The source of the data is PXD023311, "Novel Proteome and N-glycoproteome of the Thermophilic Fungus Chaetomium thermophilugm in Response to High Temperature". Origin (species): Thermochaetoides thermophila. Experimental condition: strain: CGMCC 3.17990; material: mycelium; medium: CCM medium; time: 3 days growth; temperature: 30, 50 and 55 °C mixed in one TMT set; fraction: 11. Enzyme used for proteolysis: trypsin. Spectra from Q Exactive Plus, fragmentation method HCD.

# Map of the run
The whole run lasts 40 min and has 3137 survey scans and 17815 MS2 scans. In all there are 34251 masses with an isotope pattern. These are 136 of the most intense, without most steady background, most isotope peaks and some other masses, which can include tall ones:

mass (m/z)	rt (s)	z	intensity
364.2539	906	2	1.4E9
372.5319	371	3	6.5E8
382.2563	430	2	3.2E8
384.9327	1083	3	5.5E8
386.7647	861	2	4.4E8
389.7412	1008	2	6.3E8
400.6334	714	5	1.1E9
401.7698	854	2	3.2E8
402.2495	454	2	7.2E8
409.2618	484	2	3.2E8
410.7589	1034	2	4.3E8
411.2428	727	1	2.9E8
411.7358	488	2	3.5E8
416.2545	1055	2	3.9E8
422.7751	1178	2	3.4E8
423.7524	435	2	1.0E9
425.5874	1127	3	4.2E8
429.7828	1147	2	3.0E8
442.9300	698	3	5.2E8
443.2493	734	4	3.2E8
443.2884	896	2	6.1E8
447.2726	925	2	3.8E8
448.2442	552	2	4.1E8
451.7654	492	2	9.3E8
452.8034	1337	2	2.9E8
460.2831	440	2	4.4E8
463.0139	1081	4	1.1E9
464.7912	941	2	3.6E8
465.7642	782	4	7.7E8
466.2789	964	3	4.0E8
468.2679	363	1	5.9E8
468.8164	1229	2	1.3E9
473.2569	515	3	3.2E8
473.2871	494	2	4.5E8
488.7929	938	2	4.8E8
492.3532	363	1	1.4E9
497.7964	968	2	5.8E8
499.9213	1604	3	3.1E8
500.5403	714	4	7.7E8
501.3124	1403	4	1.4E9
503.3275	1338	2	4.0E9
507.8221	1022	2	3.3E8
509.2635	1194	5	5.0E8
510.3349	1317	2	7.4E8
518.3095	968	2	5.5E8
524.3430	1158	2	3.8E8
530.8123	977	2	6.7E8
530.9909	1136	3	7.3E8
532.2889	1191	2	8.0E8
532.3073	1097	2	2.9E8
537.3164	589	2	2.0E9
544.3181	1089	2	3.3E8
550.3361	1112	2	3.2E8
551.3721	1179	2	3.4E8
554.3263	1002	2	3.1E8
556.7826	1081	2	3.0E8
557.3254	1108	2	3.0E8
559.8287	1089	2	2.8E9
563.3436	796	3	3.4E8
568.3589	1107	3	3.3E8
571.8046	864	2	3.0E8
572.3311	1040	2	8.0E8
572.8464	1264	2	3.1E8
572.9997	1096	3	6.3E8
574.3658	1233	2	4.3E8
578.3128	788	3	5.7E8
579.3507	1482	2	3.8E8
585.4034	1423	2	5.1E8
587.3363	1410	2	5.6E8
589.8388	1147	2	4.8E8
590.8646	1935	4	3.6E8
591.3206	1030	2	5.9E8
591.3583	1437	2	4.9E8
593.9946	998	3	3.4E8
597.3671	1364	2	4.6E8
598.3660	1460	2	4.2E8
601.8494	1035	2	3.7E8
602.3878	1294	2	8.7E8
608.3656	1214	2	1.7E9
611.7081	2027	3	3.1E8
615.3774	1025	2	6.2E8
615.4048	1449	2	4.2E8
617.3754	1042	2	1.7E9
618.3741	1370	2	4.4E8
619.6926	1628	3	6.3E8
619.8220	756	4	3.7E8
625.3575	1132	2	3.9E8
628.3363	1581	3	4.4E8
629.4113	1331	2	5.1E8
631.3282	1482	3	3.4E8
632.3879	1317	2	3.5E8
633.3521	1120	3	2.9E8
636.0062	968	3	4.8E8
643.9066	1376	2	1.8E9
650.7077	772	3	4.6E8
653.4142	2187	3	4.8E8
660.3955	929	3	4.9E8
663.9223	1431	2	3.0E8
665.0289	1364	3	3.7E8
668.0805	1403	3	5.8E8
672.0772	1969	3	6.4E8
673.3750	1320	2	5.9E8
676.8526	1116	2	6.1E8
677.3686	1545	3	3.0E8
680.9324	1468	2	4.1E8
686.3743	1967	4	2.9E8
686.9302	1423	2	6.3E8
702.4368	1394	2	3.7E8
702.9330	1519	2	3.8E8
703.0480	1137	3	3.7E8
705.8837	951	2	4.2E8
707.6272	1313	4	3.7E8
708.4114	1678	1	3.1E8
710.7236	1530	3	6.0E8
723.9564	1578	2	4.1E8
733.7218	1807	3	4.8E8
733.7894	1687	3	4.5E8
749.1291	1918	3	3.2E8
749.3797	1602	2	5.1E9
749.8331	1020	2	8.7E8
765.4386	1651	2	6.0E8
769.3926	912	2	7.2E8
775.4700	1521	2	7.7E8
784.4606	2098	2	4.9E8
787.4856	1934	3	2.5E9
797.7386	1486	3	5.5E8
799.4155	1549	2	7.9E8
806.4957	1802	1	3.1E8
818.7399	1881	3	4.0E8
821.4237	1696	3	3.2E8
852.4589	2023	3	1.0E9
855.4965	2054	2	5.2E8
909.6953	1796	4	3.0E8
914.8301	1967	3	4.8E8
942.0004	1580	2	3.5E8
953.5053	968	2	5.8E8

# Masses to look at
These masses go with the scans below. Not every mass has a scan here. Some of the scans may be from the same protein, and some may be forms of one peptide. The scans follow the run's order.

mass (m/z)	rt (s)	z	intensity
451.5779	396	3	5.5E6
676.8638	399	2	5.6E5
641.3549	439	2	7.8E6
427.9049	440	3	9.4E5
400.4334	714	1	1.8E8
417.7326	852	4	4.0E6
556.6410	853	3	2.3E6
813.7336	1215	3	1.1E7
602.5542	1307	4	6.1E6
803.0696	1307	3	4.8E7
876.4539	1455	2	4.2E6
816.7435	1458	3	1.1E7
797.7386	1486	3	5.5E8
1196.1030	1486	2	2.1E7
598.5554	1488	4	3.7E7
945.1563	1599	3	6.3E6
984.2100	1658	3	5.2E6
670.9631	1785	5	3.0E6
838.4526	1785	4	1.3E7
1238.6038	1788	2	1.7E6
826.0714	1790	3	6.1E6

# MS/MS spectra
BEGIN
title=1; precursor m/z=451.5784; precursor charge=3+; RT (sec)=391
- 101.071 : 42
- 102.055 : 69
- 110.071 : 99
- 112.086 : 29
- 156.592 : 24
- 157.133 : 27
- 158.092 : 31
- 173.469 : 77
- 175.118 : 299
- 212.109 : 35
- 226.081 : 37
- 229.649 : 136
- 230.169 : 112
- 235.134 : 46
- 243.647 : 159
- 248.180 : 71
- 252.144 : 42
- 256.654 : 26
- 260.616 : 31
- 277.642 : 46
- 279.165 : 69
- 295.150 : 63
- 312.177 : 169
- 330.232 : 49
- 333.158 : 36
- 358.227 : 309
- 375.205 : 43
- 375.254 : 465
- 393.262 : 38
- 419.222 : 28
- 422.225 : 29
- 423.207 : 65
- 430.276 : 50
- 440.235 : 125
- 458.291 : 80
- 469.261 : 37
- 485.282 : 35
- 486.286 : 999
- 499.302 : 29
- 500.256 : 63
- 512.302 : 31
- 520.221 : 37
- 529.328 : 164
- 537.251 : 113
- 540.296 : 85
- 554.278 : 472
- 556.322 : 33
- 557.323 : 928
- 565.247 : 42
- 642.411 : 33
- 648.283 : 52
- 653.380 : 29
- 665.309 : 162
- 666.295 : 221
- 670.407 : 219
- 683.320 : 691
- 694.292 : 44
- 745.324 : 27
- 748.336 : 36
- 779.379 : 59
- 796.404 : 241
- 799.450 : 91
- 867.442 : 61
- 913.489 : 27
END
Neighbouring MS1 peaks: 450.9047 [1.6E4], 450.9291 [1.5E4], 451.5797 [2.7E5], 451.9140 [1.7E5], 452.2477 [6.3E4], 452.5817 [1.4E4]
First choice: (tmt)-QQALENQHR (99%)
Peak annotations:
ion	m/z
immonium Q	101.07
immonium E	102.06
immonium H	110.07
immonium R-NH3	112.09
y2++	156.59
y1-NH3	158.09
y1	175.12
y3-NH3++	212.11
whole tag	230.17
y4++	277.64
y2-NH3	295.15
y2	312.18
a1	330.23
y5-H2O++	333.16
b1	358.23
y3-H2O	422.23
y3-NH3	423.21
y3	440.24
a2	458.29
b2-NH3	469.26
b2	486.29
a3	529.33
y4-NH3	537.25
b3-NH3	540.30
y4	554.28
b3	557.32
a4	642.41
b4-NH3	653.38
y5-H2O	665.31
y5-NH3	666.30
b4	670.41
y5	683.32
y6-NH3	779.38
y6	796.40
b5	799.45
y7	867.44
b6	913.49

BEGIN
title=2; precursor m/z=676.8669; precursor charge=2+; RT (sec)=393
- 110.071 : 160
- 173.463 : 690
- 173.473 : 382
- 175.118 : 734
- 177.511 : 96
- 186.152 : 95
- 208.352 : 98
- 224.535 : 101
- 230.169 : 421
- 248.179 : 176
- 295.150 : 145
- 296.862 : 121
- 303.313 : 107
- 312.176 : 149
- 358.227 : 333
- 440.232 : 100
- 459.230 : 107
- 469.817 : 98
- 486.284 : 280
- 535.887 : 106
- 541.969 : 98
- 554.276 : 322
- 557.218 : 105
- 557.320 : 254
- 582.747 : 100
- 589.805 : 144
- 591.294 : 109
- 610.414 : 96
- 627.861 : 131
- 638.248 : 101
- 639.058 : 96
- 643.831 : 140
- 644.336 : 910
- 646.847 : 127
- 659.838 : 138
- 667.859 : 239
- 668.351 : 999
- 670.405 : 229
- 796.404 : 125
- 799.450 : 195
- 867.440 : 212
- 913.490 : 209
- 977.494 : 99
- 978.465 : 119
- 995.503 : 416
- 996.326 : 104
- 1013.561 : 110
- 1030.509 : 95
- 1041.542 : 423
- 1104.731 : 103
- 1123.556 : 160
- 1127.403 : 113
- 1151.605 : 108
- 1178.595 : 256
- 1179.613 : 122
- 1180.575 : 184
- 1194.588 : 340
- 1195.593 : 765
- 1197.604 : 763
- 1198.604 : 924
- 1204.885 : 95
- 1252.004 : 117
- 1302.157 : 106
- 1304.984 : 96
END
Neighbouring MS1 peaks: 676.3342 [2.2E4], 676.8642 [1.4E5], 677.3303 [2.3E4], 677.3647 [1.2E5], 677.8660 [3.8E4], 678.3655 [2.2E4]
Same neutral mass as scan 1, in a different charge state and at about the same time. Shared peaks include that scan's b5, b6, y1, y2, y3, y4, y6 and y7.
First choice: (tmt)-QQALENQHR (99%)
Peak annotations:
ion	m/z
immonium H	110.07
y1	175.12
whole tag	230.17
y2-NH3	295.15
y2	312.18
b1	358.23
y3	440.23
b2	486.28
y4	554.28
b3	557.32
b8++	589.81
parent-H2O++	667.86
parent-NH3++	668.35
b4	670.41
y6	796.40
b5	799.45
y7	867.44
b6	913.49
y8-H2O	977.49
y8-NH3	978.47
y8	995.50
b7	1041.54
b8	1178.60

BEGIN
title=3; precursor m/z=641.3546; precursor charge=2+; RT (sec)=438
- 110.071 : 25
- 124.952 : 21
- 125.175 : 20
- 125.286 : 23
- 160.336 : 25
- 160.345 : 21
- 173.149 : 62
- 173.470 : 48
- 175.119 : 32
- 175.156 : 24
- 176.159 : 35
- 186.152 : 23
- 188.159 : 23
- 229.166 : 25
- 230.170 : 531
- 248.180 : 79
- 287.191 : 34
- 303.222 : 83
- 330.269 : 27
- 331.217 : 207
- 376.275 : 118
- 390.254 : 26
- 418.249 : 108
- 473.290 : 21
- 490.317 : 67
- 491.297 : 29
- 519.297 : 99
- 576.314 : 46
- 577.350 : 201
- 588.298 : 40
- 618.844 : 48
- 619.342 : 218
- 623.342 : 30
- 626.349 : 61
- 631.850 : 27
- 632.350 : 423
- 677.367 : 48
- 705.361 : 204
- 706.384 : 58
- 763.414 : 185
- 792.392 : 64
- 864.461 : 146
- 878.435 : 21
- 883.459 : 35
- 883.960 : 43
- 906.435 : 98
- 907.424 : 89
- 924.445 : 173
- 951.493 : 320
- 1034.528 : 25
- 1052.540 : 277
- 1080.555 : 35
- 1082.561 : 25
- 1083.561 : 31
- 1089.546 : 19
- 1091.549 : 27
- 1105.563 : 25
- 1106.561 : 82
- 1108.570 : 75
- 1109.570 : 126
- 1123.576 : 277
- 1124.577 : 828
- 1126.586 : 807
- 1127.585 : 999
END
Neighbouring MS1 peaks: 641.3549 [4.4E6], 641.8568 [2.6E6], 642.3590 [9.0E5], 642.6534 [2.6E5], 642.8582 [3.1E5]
First choice: (tmt)-TSTGESNK(tmt) (99%)
Peak annotations:
ion	m/z
whole tag	230.17
a1	303.22
b1	331.22
y1	376.28
a2	390.25
b2	418.25
y2-NH3	473.29
y2	490.32
a3	491.30
b3	519.30
b4	576.31
y3	577.35
parent-H2O++	632.35
a5	677.37
b5	705.36
y5	763.41
b6	792.39
y6	864.46
a7	878.44
b7	906.44
y7	951.49

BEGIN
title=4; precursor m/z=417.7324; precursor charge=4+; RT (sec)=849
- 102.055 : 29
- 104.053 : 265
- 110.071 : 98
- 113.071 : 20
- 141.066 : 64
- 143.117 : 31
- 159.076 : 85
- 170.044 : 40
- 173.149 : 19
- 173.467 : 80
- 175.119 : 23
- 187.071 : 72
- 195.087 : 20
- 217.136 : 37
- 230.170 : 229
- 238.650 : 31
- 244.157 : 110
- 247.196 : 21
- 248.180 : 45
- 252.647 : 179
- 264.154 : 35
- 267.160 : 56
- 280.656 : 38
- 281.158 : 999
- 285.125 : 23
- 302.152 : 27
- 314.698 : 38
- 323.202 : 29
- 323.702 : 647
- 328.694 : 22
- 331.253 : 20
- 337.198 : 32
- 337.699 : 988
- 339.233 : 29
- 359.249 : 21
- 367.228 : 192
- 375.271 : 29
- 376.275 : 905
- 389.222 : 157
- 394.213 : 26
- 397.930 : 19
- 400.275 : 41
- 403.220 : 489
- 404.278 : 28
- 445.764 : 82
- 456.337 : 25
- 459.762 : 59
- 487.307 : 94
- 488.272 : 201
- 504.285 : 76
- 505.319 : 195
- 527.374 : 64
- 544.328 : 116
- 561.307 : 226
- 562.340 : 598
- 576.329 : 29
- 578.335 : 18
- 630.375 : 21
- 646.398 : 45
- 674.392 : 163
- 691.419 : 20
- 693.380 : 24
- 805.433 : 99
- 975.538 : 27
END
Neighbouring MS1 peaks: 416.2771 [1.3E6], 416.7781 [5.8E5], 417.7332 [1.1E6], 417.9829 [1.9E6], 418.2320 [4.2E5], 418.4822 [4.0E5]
First choice: (tmt)-HHGIMIGMGQ(deam)K(tmt) (99%)
Peak annotations:
ion	m/z
immonium M	104.05
immonium H	110.07
int(GQ(deam)-CO)	159.08
int(GQ(deam))	187.07
int(HG)	195.09
whole tag	230.17
b2++	252.65
b3++	281.16
int(GIM)	302.15
b4-H2O++	328.69
b4++	337.70
a1	339.23
y1-NH3	359.25
b1	367.23
y1	376.28
b5-H2O++	394.21
b5++	403.22
b6++	459.76
y2-H2O	487.31
b7++	488.27
b2	504.29
y2	505.32
y3-H2O	544.33
b3	561.31
y3	562.34
a4	646.40
b4	674.39
y4	693.38
b5	805.43
b7	975.54

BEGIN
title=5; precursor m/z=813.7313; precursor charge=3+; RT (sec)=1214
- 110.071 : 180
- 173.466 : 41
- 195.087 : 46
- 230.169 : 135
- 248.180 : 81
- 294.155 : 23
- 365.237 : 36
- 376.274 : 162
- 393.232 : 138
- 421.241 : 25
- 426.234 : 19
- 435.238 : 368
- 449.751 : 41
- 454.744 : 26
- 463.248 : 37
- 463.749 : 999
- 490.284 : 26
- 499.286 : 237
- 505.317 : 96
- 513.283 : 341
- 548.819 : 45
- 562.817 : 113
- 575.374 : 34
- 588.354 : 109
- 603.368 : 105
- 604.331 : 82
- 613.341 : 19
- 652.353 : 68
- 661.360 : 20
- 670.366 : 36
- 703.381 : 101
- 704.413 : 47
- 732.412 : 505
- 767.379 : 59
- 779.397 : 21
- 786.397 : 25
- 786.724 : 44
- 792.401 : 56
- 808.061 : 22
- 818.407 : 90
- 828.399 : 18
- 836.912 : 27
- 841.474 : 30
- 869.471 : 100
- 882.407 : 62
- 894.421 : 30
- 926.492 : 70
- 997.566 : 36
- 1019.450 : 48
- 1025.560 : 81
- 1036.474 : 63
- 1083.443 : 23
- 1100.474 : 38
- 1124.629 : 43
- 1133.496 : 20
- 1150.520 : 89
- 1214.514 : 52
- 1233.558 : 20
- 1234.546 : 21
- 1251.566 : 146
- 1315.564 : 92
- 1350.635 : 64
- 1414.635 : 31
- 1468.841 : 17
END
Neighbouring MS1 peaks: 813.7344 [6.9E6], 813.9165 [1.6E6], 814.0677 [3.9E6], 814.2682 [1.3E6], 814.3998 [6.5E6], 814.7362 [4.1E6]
First choice: (tmt)-YPIEHGVVTNW(diox)DDM(ox)EK(tmt) (90%)
Peak annotations:
ion	m/z
immonium H	110.07
int(HG)	195.09
whole tag	230.17
int(HGV)	294.16
a1	365.24
y1	376.27
b1	393.23
b5-H2O++	426.23
b5++	435.24
b6-H2O++	454.74
b6++	463.75
b2	490.28
y2	505.32
b7++	513.28
b8++	562.82
a3	575.37
y3-CH4SO	588.35
b3	603.37
b9-H2O++	604.33
b9++	613.34
y3	652.35
b10-H2O++	661.36
b10++	670.37
y4-CH4SO	703.38
a4	704.41
b4	732.41
y4	767.38
b11++	779.40
parent-CH4SO+++	792.40
parent-NH3+++	808.06
y5-CH4SO	818.41
b12-NH3++	828.40
b12++	836.91
a5	841.47
b5	869.47
y5	882.41
b13++	894.42
b6	926.49
a7	997.57
b7	1025.56
y6-CH4SO	1036.47
y6-NH3	1083.44
y6	1100.47
b8	1124.63
y7-CH4SO	1150.52
y7	1214.51
y8-CH4SO	1251.57
y8	1315.56
y9-CH4SO	1350.64
y9	1414.64

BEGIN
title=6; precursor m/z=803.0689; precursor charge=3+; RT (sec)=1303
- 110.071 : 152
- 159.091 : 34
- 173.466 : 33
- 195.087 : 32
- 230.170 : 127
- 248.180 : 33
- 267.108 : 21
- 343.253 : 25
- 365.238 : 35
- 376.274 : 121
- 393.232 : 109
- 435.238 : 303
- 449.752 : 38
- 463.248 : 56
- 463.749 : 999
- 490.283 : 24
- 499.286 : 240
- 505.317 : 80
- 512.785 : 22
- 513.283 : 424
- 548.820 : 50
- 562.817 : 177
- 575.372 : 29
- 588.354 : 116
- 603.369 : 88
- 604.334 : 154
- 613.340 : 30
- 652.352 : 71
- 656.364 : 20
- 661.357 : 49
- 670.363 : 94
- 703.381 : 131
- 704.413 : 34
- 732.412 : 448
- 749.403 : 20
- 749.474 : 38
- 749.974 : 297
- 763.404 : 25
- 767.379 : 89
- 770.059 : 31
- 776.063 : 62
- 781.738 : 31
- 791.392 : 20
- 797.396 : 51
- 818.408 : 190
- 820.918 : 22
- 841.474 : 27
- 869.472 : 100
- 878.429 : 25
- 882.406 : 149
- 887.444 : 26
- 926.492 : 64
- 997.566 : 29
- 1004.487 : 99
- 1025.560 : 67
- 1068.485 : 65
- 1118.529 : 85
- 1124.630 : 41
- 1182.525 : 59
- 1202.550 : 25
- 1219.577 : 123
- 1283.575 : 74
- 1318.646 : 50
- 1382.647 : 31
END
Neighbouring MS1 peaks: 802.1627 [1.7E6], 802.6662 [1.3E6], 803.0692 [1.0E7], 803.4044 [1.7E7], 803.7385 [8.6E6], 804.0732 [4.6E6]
Against scan 5, this peptide measures about 31.99 Da lighter. Shared peaks include that scan's b8++, b9++, b10++, y1, y2, y3, y4 and y5. Shifted by that mass, divided by the ion's charge: scan 5's b11++ to 763.40, b12++ to 820.92, b13++ to 878.43, y6 to 1068.49, y7 to 1182.53.
First choice: (tmt)-YPIEHGVVTNWDDM(ox)EK(tmt) (99%)
Peak annotations:
ion	m/z
immonium H	110.07
immonium W	159.09
int(HG)	195.09
whole tag	230.17
int(EH)	267.11
a1	365.24
y1	376.27
b1	393.23
b5++	435.24
b6++	463.75
b2	490.28
y2	505.32
b7++	513.28
b8++	562.82
a3	575.37
y3-CH4SO	588.35
b3	603.37
b9-H2O++	604.33
b9++	613.34
y3	652.35
b10-H2O++	661.36
b10++	670.36
y4-CH4SO	703.38
a4	704.41
b4	732.41
b11++	763.40
y4	767.38
parent-CH4SO+++	781.74
parent-NH3+++	797.40
y5-CH4SO	818.41
b12++	820.92
a5	841.47
b5	869.47
b13++	878.43
y5	882.41
b6	926.49
a7	997.57
y6-CH4SO	1004.49
b7	1025.56
y6	1068.49
y7-CH4SO	1118.53
b8	1124.63
y7	1182.53
y8-CH4SO	1219.58
y8	1283.58
y9-CH4SO	1318.65
y9	1382.65

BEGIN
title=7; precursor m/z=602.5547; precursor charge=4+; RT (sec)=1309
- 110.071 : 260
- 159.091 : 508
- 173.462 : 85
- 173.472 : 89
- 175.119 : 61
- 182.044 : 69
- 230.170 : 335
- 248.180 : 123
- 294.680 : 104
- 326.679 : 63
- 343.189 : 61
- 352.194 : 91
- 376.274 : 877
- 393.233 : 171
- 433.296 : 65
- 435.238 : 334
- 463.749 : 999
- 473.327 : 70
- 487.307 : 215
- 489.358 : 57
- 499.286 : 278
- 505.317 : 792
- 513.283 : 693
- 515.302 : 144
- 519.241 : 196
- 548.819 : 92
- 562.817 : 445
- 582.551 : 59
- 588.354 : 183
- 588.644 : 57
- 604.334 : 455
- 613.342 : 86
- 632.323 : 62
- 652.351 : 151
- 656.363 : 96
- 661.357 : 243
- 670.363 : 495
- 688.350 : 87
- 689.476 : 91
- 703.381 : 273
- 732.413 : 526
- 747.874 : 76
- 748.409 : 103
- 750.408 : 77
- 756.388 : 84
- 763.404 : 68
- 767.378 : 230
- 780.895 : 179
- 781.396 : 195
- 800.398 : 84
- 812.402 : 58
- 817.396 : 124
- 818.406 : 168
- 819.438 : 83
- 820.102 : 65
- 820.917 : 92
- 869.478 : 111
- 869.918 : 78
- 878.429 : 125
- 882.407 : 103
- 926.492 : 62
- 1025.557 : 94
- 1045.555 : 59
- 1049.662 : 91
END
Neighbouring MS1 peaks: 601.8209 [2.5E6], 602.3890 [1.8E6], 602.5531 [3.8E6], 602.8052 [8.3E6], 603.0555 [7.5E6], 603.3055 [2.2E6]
The same neutral mass as scan 6, at another charge and at about the same time. Shared peaks include scan 6's b11++, b12++, b13++, y1, y2, y3, y4 and y5.
First choice: (tmt)-YPIEHGVVTNWDDM(ox)EK(tmt) (99%)
Peak annotations:
ion	m/z
immonium H	110.07
immonium W	159.09
whole tag	230.17
y3-CH4SO++	294.68
y3++	326.68
y1	376.27
b1	393.23
b5++	435.24
b6++	463.75
y2-H2O	487.31
y2	505.32
b7++	513.28
b8++	562.82
y3-CH4SO	588.35
b9-H2O++	604.33
b9++	613.34
y3	652.35
b10-H2O++	661.36
b10++	670.36
y4-CH4SO	703.38
b4	732.41
b11++	763.40
y4	767.38
b12-NH3++	812.40
y5-CH4SO	818.41
b12++	820.92
b5	869.48
b13-NH3++	869.92
b13++	878.43
y5	882.41
b6	926.49
b7	1025.56

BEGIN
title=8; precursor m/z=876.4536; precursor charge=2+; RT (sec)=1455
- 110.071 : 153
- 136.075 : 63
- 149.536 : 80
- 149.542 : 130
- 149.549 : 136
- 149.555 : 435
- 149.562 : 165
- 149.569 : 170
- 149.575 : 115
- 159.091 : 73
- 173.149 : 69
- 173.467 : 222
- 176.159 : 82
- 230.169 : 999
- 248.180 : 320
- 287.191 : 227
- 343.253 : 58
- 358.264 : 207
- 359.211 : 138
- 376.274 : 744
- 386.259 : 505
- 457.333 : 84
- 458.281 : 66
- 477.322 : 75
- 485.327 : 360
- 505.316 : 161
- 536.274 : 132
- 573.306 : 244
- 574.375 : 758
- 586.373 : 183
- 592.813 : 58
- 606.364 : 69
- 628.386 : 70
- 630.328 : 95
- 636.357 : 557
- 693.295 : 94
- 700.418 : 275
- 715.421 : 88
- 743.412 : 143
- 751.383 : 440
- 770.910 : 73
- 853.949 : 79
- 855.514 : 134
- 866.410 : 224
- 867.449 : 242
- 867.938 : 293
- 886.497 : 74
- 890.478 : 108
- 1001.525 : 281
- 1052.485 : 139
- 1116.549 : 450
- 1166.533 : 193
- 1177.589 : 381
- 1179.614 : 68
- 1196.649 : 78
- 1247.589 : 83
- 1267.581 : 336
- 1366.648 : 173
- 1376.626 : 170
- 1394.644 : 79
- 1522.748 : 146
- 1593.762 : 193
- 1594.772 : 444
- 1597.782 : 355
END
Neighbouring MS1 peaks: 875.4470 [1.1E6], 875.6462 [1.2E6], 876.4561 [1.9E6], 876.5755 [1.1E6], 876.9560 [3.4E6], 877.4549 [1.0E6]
First choice: (tmt)-GVVTNWDDMEK(tmt) (99%)
Peak annotations:
ion	m/z
immonium W	159.09
whole tag	230.17
b1	287.19
a2	358.26
y1	376.27
b2	386.26
a3	457.33
b3	485.33
y2	505.32
b4	586.37
y3	636.36
b5	700.42
y4	751.38
y5	866.41
parent-H2O++	867.45
parent-NH3++	867.94
b6	886.50
b7	1001.53
y6	1052.49
b8	1116.55
y7	1166.53
b9	1247.59
y8	1267.58
y9	1366.65
b10	1376.63

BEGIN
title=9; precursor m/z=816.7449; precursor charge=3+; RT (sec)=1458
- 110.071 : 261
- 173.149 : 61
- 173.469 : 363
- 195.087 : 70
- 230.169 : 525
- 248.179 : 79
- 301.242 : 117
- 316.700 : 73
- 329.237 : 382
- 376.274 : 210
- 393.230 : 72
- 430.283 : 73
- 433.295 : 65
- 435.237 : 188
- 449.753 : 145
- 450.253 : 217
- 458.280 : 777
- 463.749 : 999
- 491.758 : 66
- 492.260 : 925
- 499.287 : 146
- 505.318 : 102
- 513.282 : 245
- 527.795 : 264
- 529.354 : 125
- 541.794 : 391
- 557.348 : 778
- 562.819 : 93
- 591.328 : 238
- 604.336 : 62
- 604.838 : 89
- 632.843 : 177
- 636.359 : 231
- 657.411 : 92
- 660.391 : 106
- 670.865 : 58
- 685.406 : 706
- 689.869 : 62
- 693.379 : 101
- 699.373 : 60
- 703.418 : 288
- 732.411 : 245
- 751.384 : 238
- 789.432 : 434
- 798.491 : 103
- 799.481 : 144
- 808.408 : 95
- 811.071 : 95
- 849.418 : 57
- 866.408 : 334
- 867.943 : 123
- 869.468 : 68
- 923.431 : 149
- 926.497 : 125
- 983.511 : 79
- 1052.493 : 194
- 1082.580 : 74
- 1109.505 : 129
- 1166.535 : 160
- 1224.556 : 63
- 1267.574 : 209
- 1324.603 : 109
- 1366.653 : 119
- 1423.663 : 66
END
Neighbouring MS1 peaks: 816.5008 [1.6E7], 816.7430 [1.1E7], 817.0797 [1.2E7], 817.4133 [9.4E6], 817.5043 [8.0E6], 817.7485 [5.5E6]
First choice: (tmt)-YPIEH(cam)GVVTNWDDMEK(tmt) (35%); (tmt)-YPIE(cam)HGVVTNWDDMEK(tmt) (20%)
Positional isomers that this scan does not fully resolve.
Peak annotations for the leading candidate:
ion	m/z
immonium H	110.07
whole tag	230.17
y1	376.27
b1	393.23
b5++	463.75
b6++	492.26
y2	505.32
b7++	541.79
b8++	591.33
b9-H2O++	632.84
y3	636.36
b10-H2O++	689.87
b4	732.41
y4	751.38
parent-NH3+++	811.07
b12++	849.42
y5	866.41
y13++	923.43
b5	926.50
b6	983.51
y6	1052.49
b7	1082.58
y7	1166.54
y8	1267.57
y9	1366.65

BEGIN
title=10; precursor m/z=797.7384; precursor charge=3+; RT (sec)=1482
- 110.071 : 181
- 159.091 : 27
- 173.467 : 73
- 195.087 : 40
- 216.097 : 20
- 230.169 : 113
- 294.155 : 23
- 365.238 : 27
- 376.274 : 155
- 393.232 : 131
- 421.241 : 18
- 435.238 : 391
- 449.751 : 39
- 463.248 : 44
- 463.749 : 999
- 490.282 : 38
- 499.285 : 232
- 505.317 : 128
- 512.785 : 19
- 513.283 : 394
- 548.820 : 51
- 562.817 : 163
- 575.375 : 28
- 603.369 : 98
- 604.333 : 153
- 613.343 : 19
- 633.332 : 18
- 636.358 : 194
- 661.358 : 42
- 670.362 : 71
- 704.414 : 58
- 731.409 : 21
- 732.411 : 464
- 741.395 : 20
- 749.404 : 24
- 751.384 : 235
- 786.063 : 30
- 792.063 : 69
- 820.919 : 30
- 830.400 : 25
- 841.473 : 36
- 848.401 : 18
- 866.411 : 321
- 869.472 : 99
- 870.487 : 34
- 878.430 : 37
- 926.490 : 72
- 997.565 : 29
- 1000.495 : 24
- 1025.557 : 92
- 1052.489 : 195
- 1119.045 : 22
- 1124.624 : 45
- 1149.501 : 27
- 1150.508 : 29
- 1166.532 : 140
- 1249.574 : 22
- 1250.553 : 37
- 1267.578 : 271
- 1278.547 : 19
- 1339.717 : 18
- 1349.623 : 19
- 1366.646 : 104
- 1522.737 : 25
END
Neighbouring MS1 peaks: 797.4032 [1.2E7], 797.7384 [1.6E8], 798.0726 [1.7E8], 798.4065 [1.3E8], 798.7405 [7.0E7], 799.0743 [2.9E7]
Against scan 6, the neutral mass is about 15.99 Da lighter. Recurring here: that scan's b8, b8++, b9++, b10++, b12++, b13++, y1 and y2. Shifted by that mass: scan 6's y3 to 636.36, y4 to 751.38, y5 to 866.41, y6 to 1052.49, y7 to 1166.53.
First choice: (tmt)-YPIEHGVVTNWDDMEK(tmt) (99%)
Peak annotations:
ion	m/z
immonium H	110.07
immonium W	159.09
int(HG)	195.09
int(TN)	216.10
whole tag	230.17
int(HGV)	294.16
a1	365.24
y1	376.27
b1	393.23
b5++	435.24
b6++	463.75
b2	490.28
y2	505.32
b7++	513.28
b8++	562.82
a3	575.38
b3	603.37
b9-H2O++	604.33
b9++	613.34
int(PIEHGV)	633.33
y3	636.36
b10-H2O++	661.36
b10++	670.36
a4	704.41
b4	732.41
y4	751.38
parent-NH3+++	792.06
b12++	820.92
y12++	830.40
a5	841.47
y5-H2O	848.40
y5	866.41
b5	869.47
b13++	878.43
b6	926.49
a7	997.57
b7	1025.56
y6	1052.49
b8	1124.62
y7-NH3	1149.50
y7-NH3 isotope	1150.51
y7	1166.53
y8-H2O	1249.57
y8-NH3	1250.55
y8	1267.58
b10	1339.72
y9-NH3	1349.62
y9	1366.65
y11	1522.74

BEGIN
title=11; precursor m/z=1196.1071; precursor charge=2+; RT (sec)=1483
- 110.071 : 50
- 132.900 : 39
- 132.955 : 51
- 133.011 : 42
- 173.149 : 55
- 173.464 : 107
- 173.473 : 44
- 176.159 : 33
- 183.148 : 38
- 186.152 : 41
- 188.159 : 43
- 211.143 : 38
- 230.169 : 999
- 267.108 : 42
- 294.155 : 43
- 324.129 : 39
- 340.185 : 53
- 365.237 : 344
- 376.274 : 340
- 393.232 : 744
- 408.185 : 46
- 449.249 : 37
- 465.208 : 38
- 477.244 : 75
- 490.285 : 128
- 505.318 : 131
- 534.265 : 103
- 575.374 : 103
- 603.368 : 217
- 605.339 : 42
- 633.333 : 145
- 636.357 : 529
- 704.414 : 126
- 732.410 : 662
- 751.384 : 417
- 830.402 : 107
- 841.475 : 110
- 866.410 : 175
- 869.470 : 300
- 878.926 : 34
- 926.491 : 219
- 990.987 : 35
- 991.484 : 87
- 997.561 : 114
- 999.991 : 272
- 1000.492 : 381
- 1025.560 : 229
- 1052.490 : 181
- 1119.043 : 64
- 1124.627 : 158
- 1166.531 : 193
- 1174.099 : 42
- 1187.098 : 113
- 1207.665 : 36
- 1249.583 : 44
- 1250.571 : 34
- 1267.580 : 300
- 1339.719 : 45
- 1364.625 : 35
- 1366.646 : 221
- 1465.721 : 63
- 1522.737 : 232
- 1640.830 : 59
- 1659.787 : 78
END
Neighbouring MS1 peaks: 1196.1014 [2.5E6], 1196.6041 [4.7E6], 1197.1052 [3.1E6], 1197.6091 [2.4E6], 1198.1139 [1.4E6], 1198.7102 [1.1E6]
The same neutral mass as scan 10, in a different charge state and at about the same time. Recurring here: scan 10's y4, y5, y6, y7, y8, y9, y11 and y12++.
First choice: (tmt)-YPIEHGVVTNWDDMEK(tmt) (99%)
Peak annotations:
ion	m/z
immonium H	110.07
int(PI-CO)	183.15
int(PI)	211.14
whole tag	230.17
int(EH)	267.11
int(HGV)	294.16
int(EHG)	324.13
int(PIE)	340.19
a1	365.24
y1	376.27
b1	393.23
int(PIEH)	477.24
b2	490.29
y2	505.32
int(PIEHG)	534.27
a3	575.37
b3	603.37
int(PIEHGV)	633.33
y3	636.36
a4	704.41
b4	732.41
y4	751.38
y12++	830.40
a5	841.48
y5	866.41
b5	869.47
b6	926.49
y15-H2O++	990.99
y15-NH3++	991.48
a7	997.56
y15++	999.99
y15++ isotope	1000.49
b7	1025.56
y6	1052.49
b8	1124.63
y7	1166.53
parent-H2O++	1187.10
b9-H2O	1207.67
y8	1267.58
b10	1339.72
y9	1366.65
y10	1465.72
y11	1522.74
b12	1640.83
y12	1659.79

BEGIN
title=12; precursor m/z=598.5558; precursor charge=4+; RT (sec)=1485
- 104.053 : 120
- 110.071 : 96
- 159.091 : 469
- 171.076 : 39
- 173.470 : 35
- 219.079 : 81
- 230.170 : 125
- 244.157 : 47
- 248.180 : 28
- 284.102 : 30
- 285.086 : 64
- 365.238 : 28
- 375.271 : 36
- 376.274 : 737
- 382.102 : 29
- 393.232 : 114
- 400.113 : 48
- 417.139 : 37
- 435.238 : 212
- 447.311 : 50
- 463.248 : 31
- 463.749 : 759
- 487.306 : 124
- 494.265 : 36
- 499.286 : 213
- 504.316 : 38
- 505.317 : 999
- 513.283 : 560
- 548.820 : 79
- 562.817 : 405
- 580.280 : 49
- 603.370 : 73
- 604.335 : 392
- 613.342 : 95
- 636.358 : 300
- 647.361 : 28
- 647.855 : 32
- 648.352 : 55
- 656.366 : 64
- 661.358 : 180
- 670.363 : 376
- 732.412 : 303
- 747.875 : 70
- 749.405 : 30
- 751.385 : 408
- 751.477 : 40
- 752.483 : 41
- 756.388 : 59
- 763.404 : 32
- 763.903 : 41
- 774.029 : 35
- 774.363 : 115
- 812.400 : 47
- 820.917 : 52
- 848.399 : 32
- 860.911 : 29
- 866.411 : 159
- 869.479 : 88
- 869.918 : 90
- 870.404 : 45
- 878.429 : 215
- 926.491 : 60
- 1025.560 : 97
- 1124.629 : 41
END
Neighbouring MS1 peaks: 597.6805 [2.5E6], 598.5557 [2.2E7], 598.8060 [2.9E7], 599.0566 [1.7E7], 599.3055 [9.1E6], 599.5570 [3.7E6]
The same neutral mass as scan 10, in a different charge state and at about the same time. Recurring here: scan 10's b10++, b12++, b13++, y1, y2, y3, y4 and y5.
First choice: (tmt)-YPIEHGVVTNWDDMEK(tmt) (99%)
Peak annotations:
ion	m/z
immonium M	104.05
immonium H	110.07
immonium W	159.09
whole tag	230.17
y2-H2O++	244.16
a1	365.24
y1	376.27
b1	393.23
int(WDD)	417.14
b5++	435.24
b6++	463.75
y2-H2O	487.31
y2	505.32
b7++	513.28
b8++	562.82
b3	603.37
b9-H2O++	604.34
b9++	613.34
y3	636.36
b10-H2O++	661.36
b10++	670.36
b4	732.41
y4	751.39
b11++	763.40
b11++ isotope	763.90
b12-NH3++	812.40
b12++	820.92
y5-H2O	848.40
y5	866.41
b13-NH3++	869.92
b13++	878.43
b6	926.49
b7	1025.56
b8	1124.63

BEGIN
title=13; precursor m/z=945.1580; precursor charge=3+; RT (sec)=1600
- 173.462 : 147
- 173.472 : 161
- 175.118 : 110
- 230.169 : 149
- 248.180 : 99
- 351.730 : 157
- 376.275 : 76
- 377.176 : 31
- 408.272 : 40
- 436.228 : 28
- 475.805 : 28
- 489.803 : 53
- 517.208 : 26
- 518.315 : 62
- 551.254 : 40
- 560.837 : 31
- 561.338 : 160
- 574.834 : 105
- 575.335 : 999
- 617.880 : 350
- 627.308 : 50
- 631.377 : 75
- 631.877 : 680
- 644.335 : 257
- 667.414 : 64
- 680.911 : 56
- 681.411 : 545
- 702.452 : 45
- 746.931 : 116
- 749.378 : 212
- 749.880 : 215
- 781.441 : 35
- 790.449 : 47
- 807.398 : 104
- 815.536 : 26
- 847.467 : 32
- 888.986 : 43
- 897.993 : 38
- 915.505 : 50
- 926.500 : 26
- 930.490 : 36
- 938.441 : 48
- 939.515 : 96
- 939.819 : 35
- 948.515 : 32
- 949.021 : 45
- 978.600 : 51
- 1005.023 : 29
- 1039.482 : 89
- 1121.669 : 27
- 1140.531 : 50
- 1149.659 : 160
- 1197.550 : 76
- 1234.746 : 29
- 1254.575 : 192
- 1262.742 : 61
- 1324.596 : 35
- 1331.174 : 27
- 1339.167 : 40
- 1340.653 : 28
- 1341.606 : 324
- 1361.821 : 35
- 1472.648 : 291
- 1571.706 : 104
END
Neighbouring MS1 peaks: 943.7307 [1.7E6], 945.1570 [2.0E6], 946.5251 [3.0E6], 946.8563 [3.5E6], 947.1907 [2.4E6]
First choice: (tmt)-K(tmt)DLYGNIVMSGGTTMYPGLSDR (99%)
Peak annotations:
ion	m/z
y1	175.12
whole tag	230.17
b2++	351.73
y3	377.18
b3++	408.27
b4++	489.80
b5++	518.32
b6++	575.34
y6-NH3	627.31
b7++	631.88
y6	644.34
b8++	681.41
b2	702.45
b9++	746.93
b10-H2O++	781.44
b10++	790.45
y7	807.40
b3	815.54
b12++	847.47
b13-H2O++	888.99
b13++	897.99
y8	938.44
b14-H2O++	939.52
b14++	948.52
b14++ isotope	949.02
b4	978.60
b15-H2O++	1005.02
y9	1039.48
a6	1121.67
y10	1140.53
b6	1149.66
y11	1197.55
a7	1234.75
y12	1254.58
b7	1262.74
y13	1341.61
b8	1361.82
y14	1472.65
y15	1571.71

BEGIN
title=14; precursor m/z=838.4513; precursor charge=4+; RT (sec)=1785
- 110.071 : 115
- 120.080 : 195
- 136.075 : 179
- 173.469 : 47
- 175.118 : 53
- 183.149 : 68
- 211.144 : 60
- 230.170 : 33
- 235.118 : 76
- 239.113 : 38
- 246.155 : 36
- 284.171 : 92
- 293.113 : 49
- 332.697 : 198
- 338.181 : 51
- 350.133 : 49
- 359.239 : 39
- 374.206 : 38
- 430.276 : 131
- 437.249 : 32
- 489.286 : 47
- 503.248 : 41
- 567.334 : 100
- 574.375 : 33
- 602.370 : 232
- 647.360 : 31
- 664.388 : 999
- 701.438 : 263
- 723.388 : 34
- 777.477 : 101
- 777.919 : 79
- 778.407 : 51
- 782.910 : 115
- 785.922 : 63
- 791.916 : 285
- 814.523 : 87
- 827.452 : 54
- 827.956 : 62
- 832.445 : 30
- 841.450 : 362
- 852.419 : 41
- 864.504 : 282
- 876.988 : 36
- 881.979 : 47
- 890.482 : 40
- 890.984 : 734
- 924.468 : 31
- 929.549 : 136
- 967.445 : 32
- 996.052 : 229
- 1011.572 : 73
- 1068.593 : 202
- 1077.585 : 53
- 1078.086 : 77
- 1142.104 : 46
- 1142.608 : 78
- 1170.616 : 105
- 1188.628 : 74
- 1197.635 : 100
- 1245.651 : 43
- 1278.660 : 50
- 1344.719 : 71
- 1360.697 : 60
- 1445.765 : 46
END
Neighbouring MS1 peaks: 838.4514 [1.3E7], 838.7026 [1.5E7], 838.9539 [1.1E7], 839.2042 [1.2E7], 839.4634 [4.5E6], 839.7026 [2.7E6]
First choice: (tmt)-TTGIVLDSGDGVTHVVPIYEGFSLPHAIAR (99%)
Peak annotations:
ion	m/z
immonium H	110.07
immonium F	120.08
immonium Y	136.08
y1	175.12
int(PI-CO)	183.15
int(PI)	211.14
whole tag	230.17
int(PH)	235.12
int(TH)	239.11
y2	246.16
y5++	284.17
int(YE)	293.11
y6++	332.70
int(VTH)	338.18
int(YEG)	350.13
y3	359.24
int(PIY)	374.21
y4	430.28
int(VTHV)	437.25
b3	489.29
int(PIYE)	503.25
y5	567.33
a4	574.38
b4	602.37
y6-NH3	647.36
y6	664.39
b5	701.44
y7	777.48
b14-H2O++	782.91
y14++	785.92
b14++	791.92
b6	814.52
b15-H2O++	832.45
b15++	841.45
y8	864.50
b16-H2O++	881.98
b16++	890.98
b7	929.55
b18++	996.05
y9	1011.57
y10	1068.59
b19++	1077.59
b19++ isotope	1078.09
b20++	1142.10
b20++ isotope	1142.61
b21++	1170.62
b10	1188.63
y11	1197.64
b11	1245.65
b23-H2O++	1278.66
b12	1344.72
y12	1360.70
b13	1445.77

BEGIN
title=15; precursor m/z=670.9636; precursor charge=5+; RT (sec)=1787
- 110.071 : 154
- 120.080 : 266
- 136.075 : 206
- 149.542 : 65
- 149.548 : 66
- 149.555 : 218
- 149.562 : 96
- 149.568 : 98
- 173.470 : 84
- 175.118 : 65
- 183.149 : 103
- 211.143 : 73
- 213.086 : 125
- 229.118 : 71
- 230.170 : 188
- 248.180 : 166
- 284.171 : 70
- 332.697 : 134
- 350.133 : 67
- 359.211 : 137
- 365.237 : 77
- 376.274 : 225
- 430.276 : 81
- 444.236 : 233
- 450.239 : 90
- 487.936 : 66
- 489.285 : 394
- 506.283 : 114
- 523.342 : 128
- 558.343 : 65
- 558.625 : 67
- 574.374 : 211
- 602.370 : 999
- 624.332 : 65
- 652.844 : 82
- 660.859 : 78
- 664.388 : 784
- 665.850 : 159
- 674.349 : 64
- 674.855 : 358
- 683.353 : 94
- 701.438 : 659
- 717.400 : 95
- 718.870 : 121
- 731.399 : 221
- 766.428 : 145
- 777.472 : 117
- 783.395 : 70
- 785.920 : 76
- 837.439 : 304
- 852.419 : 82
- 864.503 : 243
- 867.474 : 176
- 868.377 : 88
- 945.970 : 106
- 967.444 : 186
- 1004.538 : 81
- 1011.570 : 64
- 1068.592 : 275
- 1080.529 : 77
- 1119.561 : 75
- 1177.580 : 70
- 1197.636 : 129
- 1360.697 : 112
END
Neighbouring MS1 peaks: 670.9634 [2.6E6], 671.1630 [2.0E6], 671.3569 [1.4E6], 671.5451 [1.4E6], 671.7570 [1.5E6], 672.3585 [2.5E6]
Same neutral mass as scan 14, at another charge and at about the same time. The peaks in common include scan 14's y6++, y7, y8, y9, y10, y11, y12 and y14++.
First choice: (tmt)-TTGIVLDSGDGVTHVVPIYEGFSLPHAIAR (90%)
Peak annotations:
ion	m/z
immonium H	110.07
immonium F	120.08
immonium Y	136.08
y1	175.12
int(PI-CO)	183.15
int(PI)	211.14
int(LD)	229.12
whole tag	230.17
y5++	284.17
y6++	332.70
int(YEG)	350.13
y4	430.28
b3	489.29
a4	574.37
b4	602.37
y6	664.39
b5	701.44
y7	777.47
y14++	785.92
y8	864.50
y9	1011.57
y10	1068.59
y11	1197.64
y12	1360.70

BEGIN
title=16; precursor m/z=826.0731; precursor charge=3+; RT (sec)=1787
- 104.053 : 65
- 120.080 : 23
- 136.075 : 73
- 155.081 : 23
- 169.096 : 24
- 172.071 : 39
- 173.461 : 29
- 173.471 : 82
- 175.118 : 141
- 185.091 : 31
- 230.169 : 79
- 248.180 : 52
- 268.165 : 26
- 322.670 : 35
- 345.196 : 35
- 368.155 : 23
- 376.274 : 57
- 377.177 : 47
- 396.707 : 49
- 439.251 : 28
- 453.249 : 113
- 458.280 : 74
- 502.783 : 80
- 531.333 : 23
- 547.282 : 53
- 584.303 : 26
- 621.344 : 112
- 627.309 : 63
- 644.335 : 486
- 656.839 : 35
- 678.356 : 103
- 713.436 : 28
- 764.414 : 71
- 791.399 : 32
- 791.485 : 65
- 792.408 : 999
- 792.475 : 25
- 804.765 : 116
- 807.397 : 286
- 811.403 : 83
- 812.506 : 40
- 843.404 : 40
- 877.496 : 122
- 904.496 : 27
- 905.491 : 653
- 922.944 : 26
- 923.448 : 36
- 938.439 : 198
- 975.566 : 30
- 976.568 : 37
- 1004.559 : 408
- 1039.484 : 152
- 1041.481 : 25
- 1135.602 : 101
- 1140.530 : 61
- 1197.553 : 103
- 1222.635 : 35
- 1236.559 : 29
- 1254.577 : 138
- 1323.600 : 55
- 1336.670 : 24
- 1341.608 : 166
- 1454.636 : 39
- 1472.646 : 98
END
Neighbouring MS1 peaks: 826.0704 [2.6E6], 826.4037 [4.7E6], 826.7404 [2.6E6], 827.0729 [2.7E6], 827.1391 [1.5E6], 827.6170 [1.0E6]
Compared with scan 13, this peptide measures about 357.25 Da lighter. Shared peaks include that scan's y7, y8, y9, y10, y11, y12, y13 and y14. Moved by the same mass: scan 13's b2 to 345.20 (b1 here), b3 to 458.28 (b2 here), b4 to 621.34 (b3 here), b6 to 792.41 (b5 here), b7 to 905.49 (b6 here).
First choice: (tmt)-DLYGNIVMSGGTTMYPGLSDR (99%)
Peak annotations:
ion	m/z
immonium M	104.05
immonium Y	136.08
int(PG)	155.08
int(GN)	172.07
y1	175.12
whole tag	230.17
int(PGL)	268.17
y6++	322.67
b1	345.20
y3	377.18
b2	458.28
y5	547.28
b3	621.34
y6-NH3	627.31
y6	644.34
a5	764.41
b5	792.41
y7	807.40
a6	877.50
b6	905.49
y8	938.44
a7	976.57
b7	1004.56
y9	1039.48
b8	1135.60
y10	1140.53
y11	1197.55
b9	1222.64
y12-H2O	1236.56
y12	1254.58
y13-H2O	1323.60
b11	1336.67
y13	1341.61
y14-H2O	1454.64
y14	1472.65

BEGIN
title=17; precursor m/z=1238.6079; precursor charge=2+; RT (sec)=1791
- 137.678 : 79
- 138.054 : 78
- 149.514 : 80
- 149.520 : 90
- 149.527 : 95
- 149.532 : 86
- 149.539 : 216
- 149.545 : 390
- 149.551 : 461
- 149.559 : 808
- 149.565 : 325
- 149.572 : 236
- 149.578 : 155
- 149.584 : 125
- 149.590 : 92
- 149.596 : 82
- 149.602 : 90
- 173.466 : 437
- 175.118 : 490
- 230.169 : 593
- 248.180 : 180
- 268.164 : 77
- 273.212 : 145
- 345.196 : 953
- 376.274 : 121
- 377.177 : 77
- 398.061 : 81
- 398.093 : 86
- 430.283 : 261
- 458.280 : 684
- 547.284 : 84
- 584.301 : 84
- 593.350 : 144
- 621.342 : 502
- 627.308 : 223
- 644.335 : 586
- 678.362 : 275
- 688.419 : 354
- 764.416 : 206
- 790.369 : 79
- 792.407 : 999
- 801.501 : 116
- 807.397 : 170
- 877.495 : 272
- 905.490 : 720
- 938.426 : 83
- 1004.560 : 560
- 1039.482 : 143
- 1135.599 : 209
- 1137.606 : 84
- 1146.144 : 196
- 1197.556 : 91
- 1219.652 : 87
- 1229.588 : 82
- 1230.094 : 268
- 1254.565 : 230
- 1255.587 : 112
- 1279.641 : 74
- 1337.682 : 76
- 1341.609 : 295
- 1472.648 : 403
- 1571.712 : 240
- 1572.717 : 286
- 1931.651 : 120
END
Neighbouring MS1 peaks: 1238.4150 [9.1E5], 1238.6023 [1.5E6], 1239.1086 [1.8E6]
Same neutral mass as scan 16, in a different charge state and at about the same time. Shared peaks include scan 16's y5, y6, y7, y9, y11, y12, y13 and y14.
First choice: (tmt)-DLYGNIVMSGGTTMYPGLSDR (99%)
Peak annotations:
ion	m/z
y1	175.12
whole tag	230.17
int(PGL)	268.16
b1	345.20
y3	377.18
a2	430.28
b2	458.28
y5	547.28
a3	593.35
b3	621.34
y6-NH3	627.31
y6	644.34
b4	678.36
a5	764.42
y7-NH3	790.37
b5	792.41
y7	807.40
a6	877.50
b6	905.49
b7	1004.56
y9	1039.48
b8	1135.60
y11	1197.56
parent-H2O++	1229.59
parent-NH3++	1230.09
y12	1254.57
b10	1279.64
y13	1341.61
y14	1472.65
y15	1571.71
y15 isotope	1572.72

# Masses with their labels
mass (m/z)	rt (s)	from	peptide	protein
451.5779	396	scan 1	(tmt)-QQALENQHR	t-SNARE coiled-coil homology domain-containing protein (G0SF67)
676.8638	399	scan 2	(tmt)-QQALENQHR	t-SNARE coiled-coil homology domain-containing protein (G0SF67)
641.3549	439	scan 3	(tmt)-TSTGESNK(tmt)	t-SNARE coiled-coil homology domain-containing protein (G0SF67)
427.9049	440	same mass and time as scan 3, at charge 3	(tmt)-TSTGESNK(tmt)	t-SNARE coiled-coil homology domain-containing protein (G0SF67)
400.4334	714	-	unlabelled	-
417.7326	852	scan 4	(tmt)-HHGIMIGMGQ(deam)K(tmt)	Actin (G0SE15)
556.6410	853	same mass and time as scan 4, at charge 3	(tmt)-HHGIMIGMGQ(deam)K(tmt)	Actin (G0SE15)
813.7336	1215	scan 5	(tmt)-YPIEHGVVTNW(diox)DDM(ox)EK(tmt)	Actin (G0SE15)
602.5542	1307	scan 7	(tmt)-YPIEHGVVTNWDDM(ox)EK(tmt)	Actin (G0SE15)
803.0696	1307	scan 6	(tmt)-YPIEHGVVTNWDDM(ox)EK(tmt)	Actin (G0SE15)
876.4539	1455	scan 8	(tmt)-GVVTNWDDMEK(tmt)	Actin (G0SE15)
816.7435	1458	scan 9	(tmt)-YPIEH(cam)GVVTNWDDMEK(tmt) (only a guess)	Actin (G0SE15), if the peptide is right
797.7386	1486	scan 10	(tmt)-YPIEHGVVTNWDDMEK(tmt)	Actin (G0SE15)
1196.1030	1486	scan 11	(tmt)-YPIEHGVVTNWDDMEK(tmt)	Actin (G0SE15)
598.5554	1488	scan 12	(tmt)-YPIEHGVVTNWDDMEK(tmt)	Actin (G0SE15)
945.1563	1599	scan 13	(tmt)-K(tmt)DLYGNIVMSGGTTMYPGLSDR	Actin (G0SE15)
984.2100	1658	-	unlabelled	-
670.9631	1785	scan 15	(tmt)-TTGIVLDSGDGVTHVVPIYEGFSLPHAIAR	Actin (G0SE15)
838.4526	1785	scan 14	(tmt)-TTGIVLDSGDGVTHVVPIYEGFSLPHAIAR	Actin (G0SE15)
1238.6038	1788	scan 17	(tmt)-DLYGNIVMSGGTTMYPGLSDR	Actin (G0SE15)
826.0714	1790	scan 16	(tmt)-DLYGNIVMSGGTTMYPGLSDR	Actin (G0SE15)

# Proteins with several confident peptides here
- Scans 1, 2 and 3: 2 peptides of t-SNARE coiled-coil homology domain-containing protein (CTHT_0060980, G0SF67, Chaetomium thermophilum). These scans cover residues 71-78 and 284-292 of its 391 residues.
- Scans 4, 5, 6, 7, 8, 10, 11, 12, 13, 14, 15, 16 and 17: 6 peptides of Actin (CTHT_0062070, G0SE15, Chaetomium thermophilum). These scans cover residues 40-50, 69-84, 148-177 and 291-312 of its 375 residues. Scan 9 may belong here too.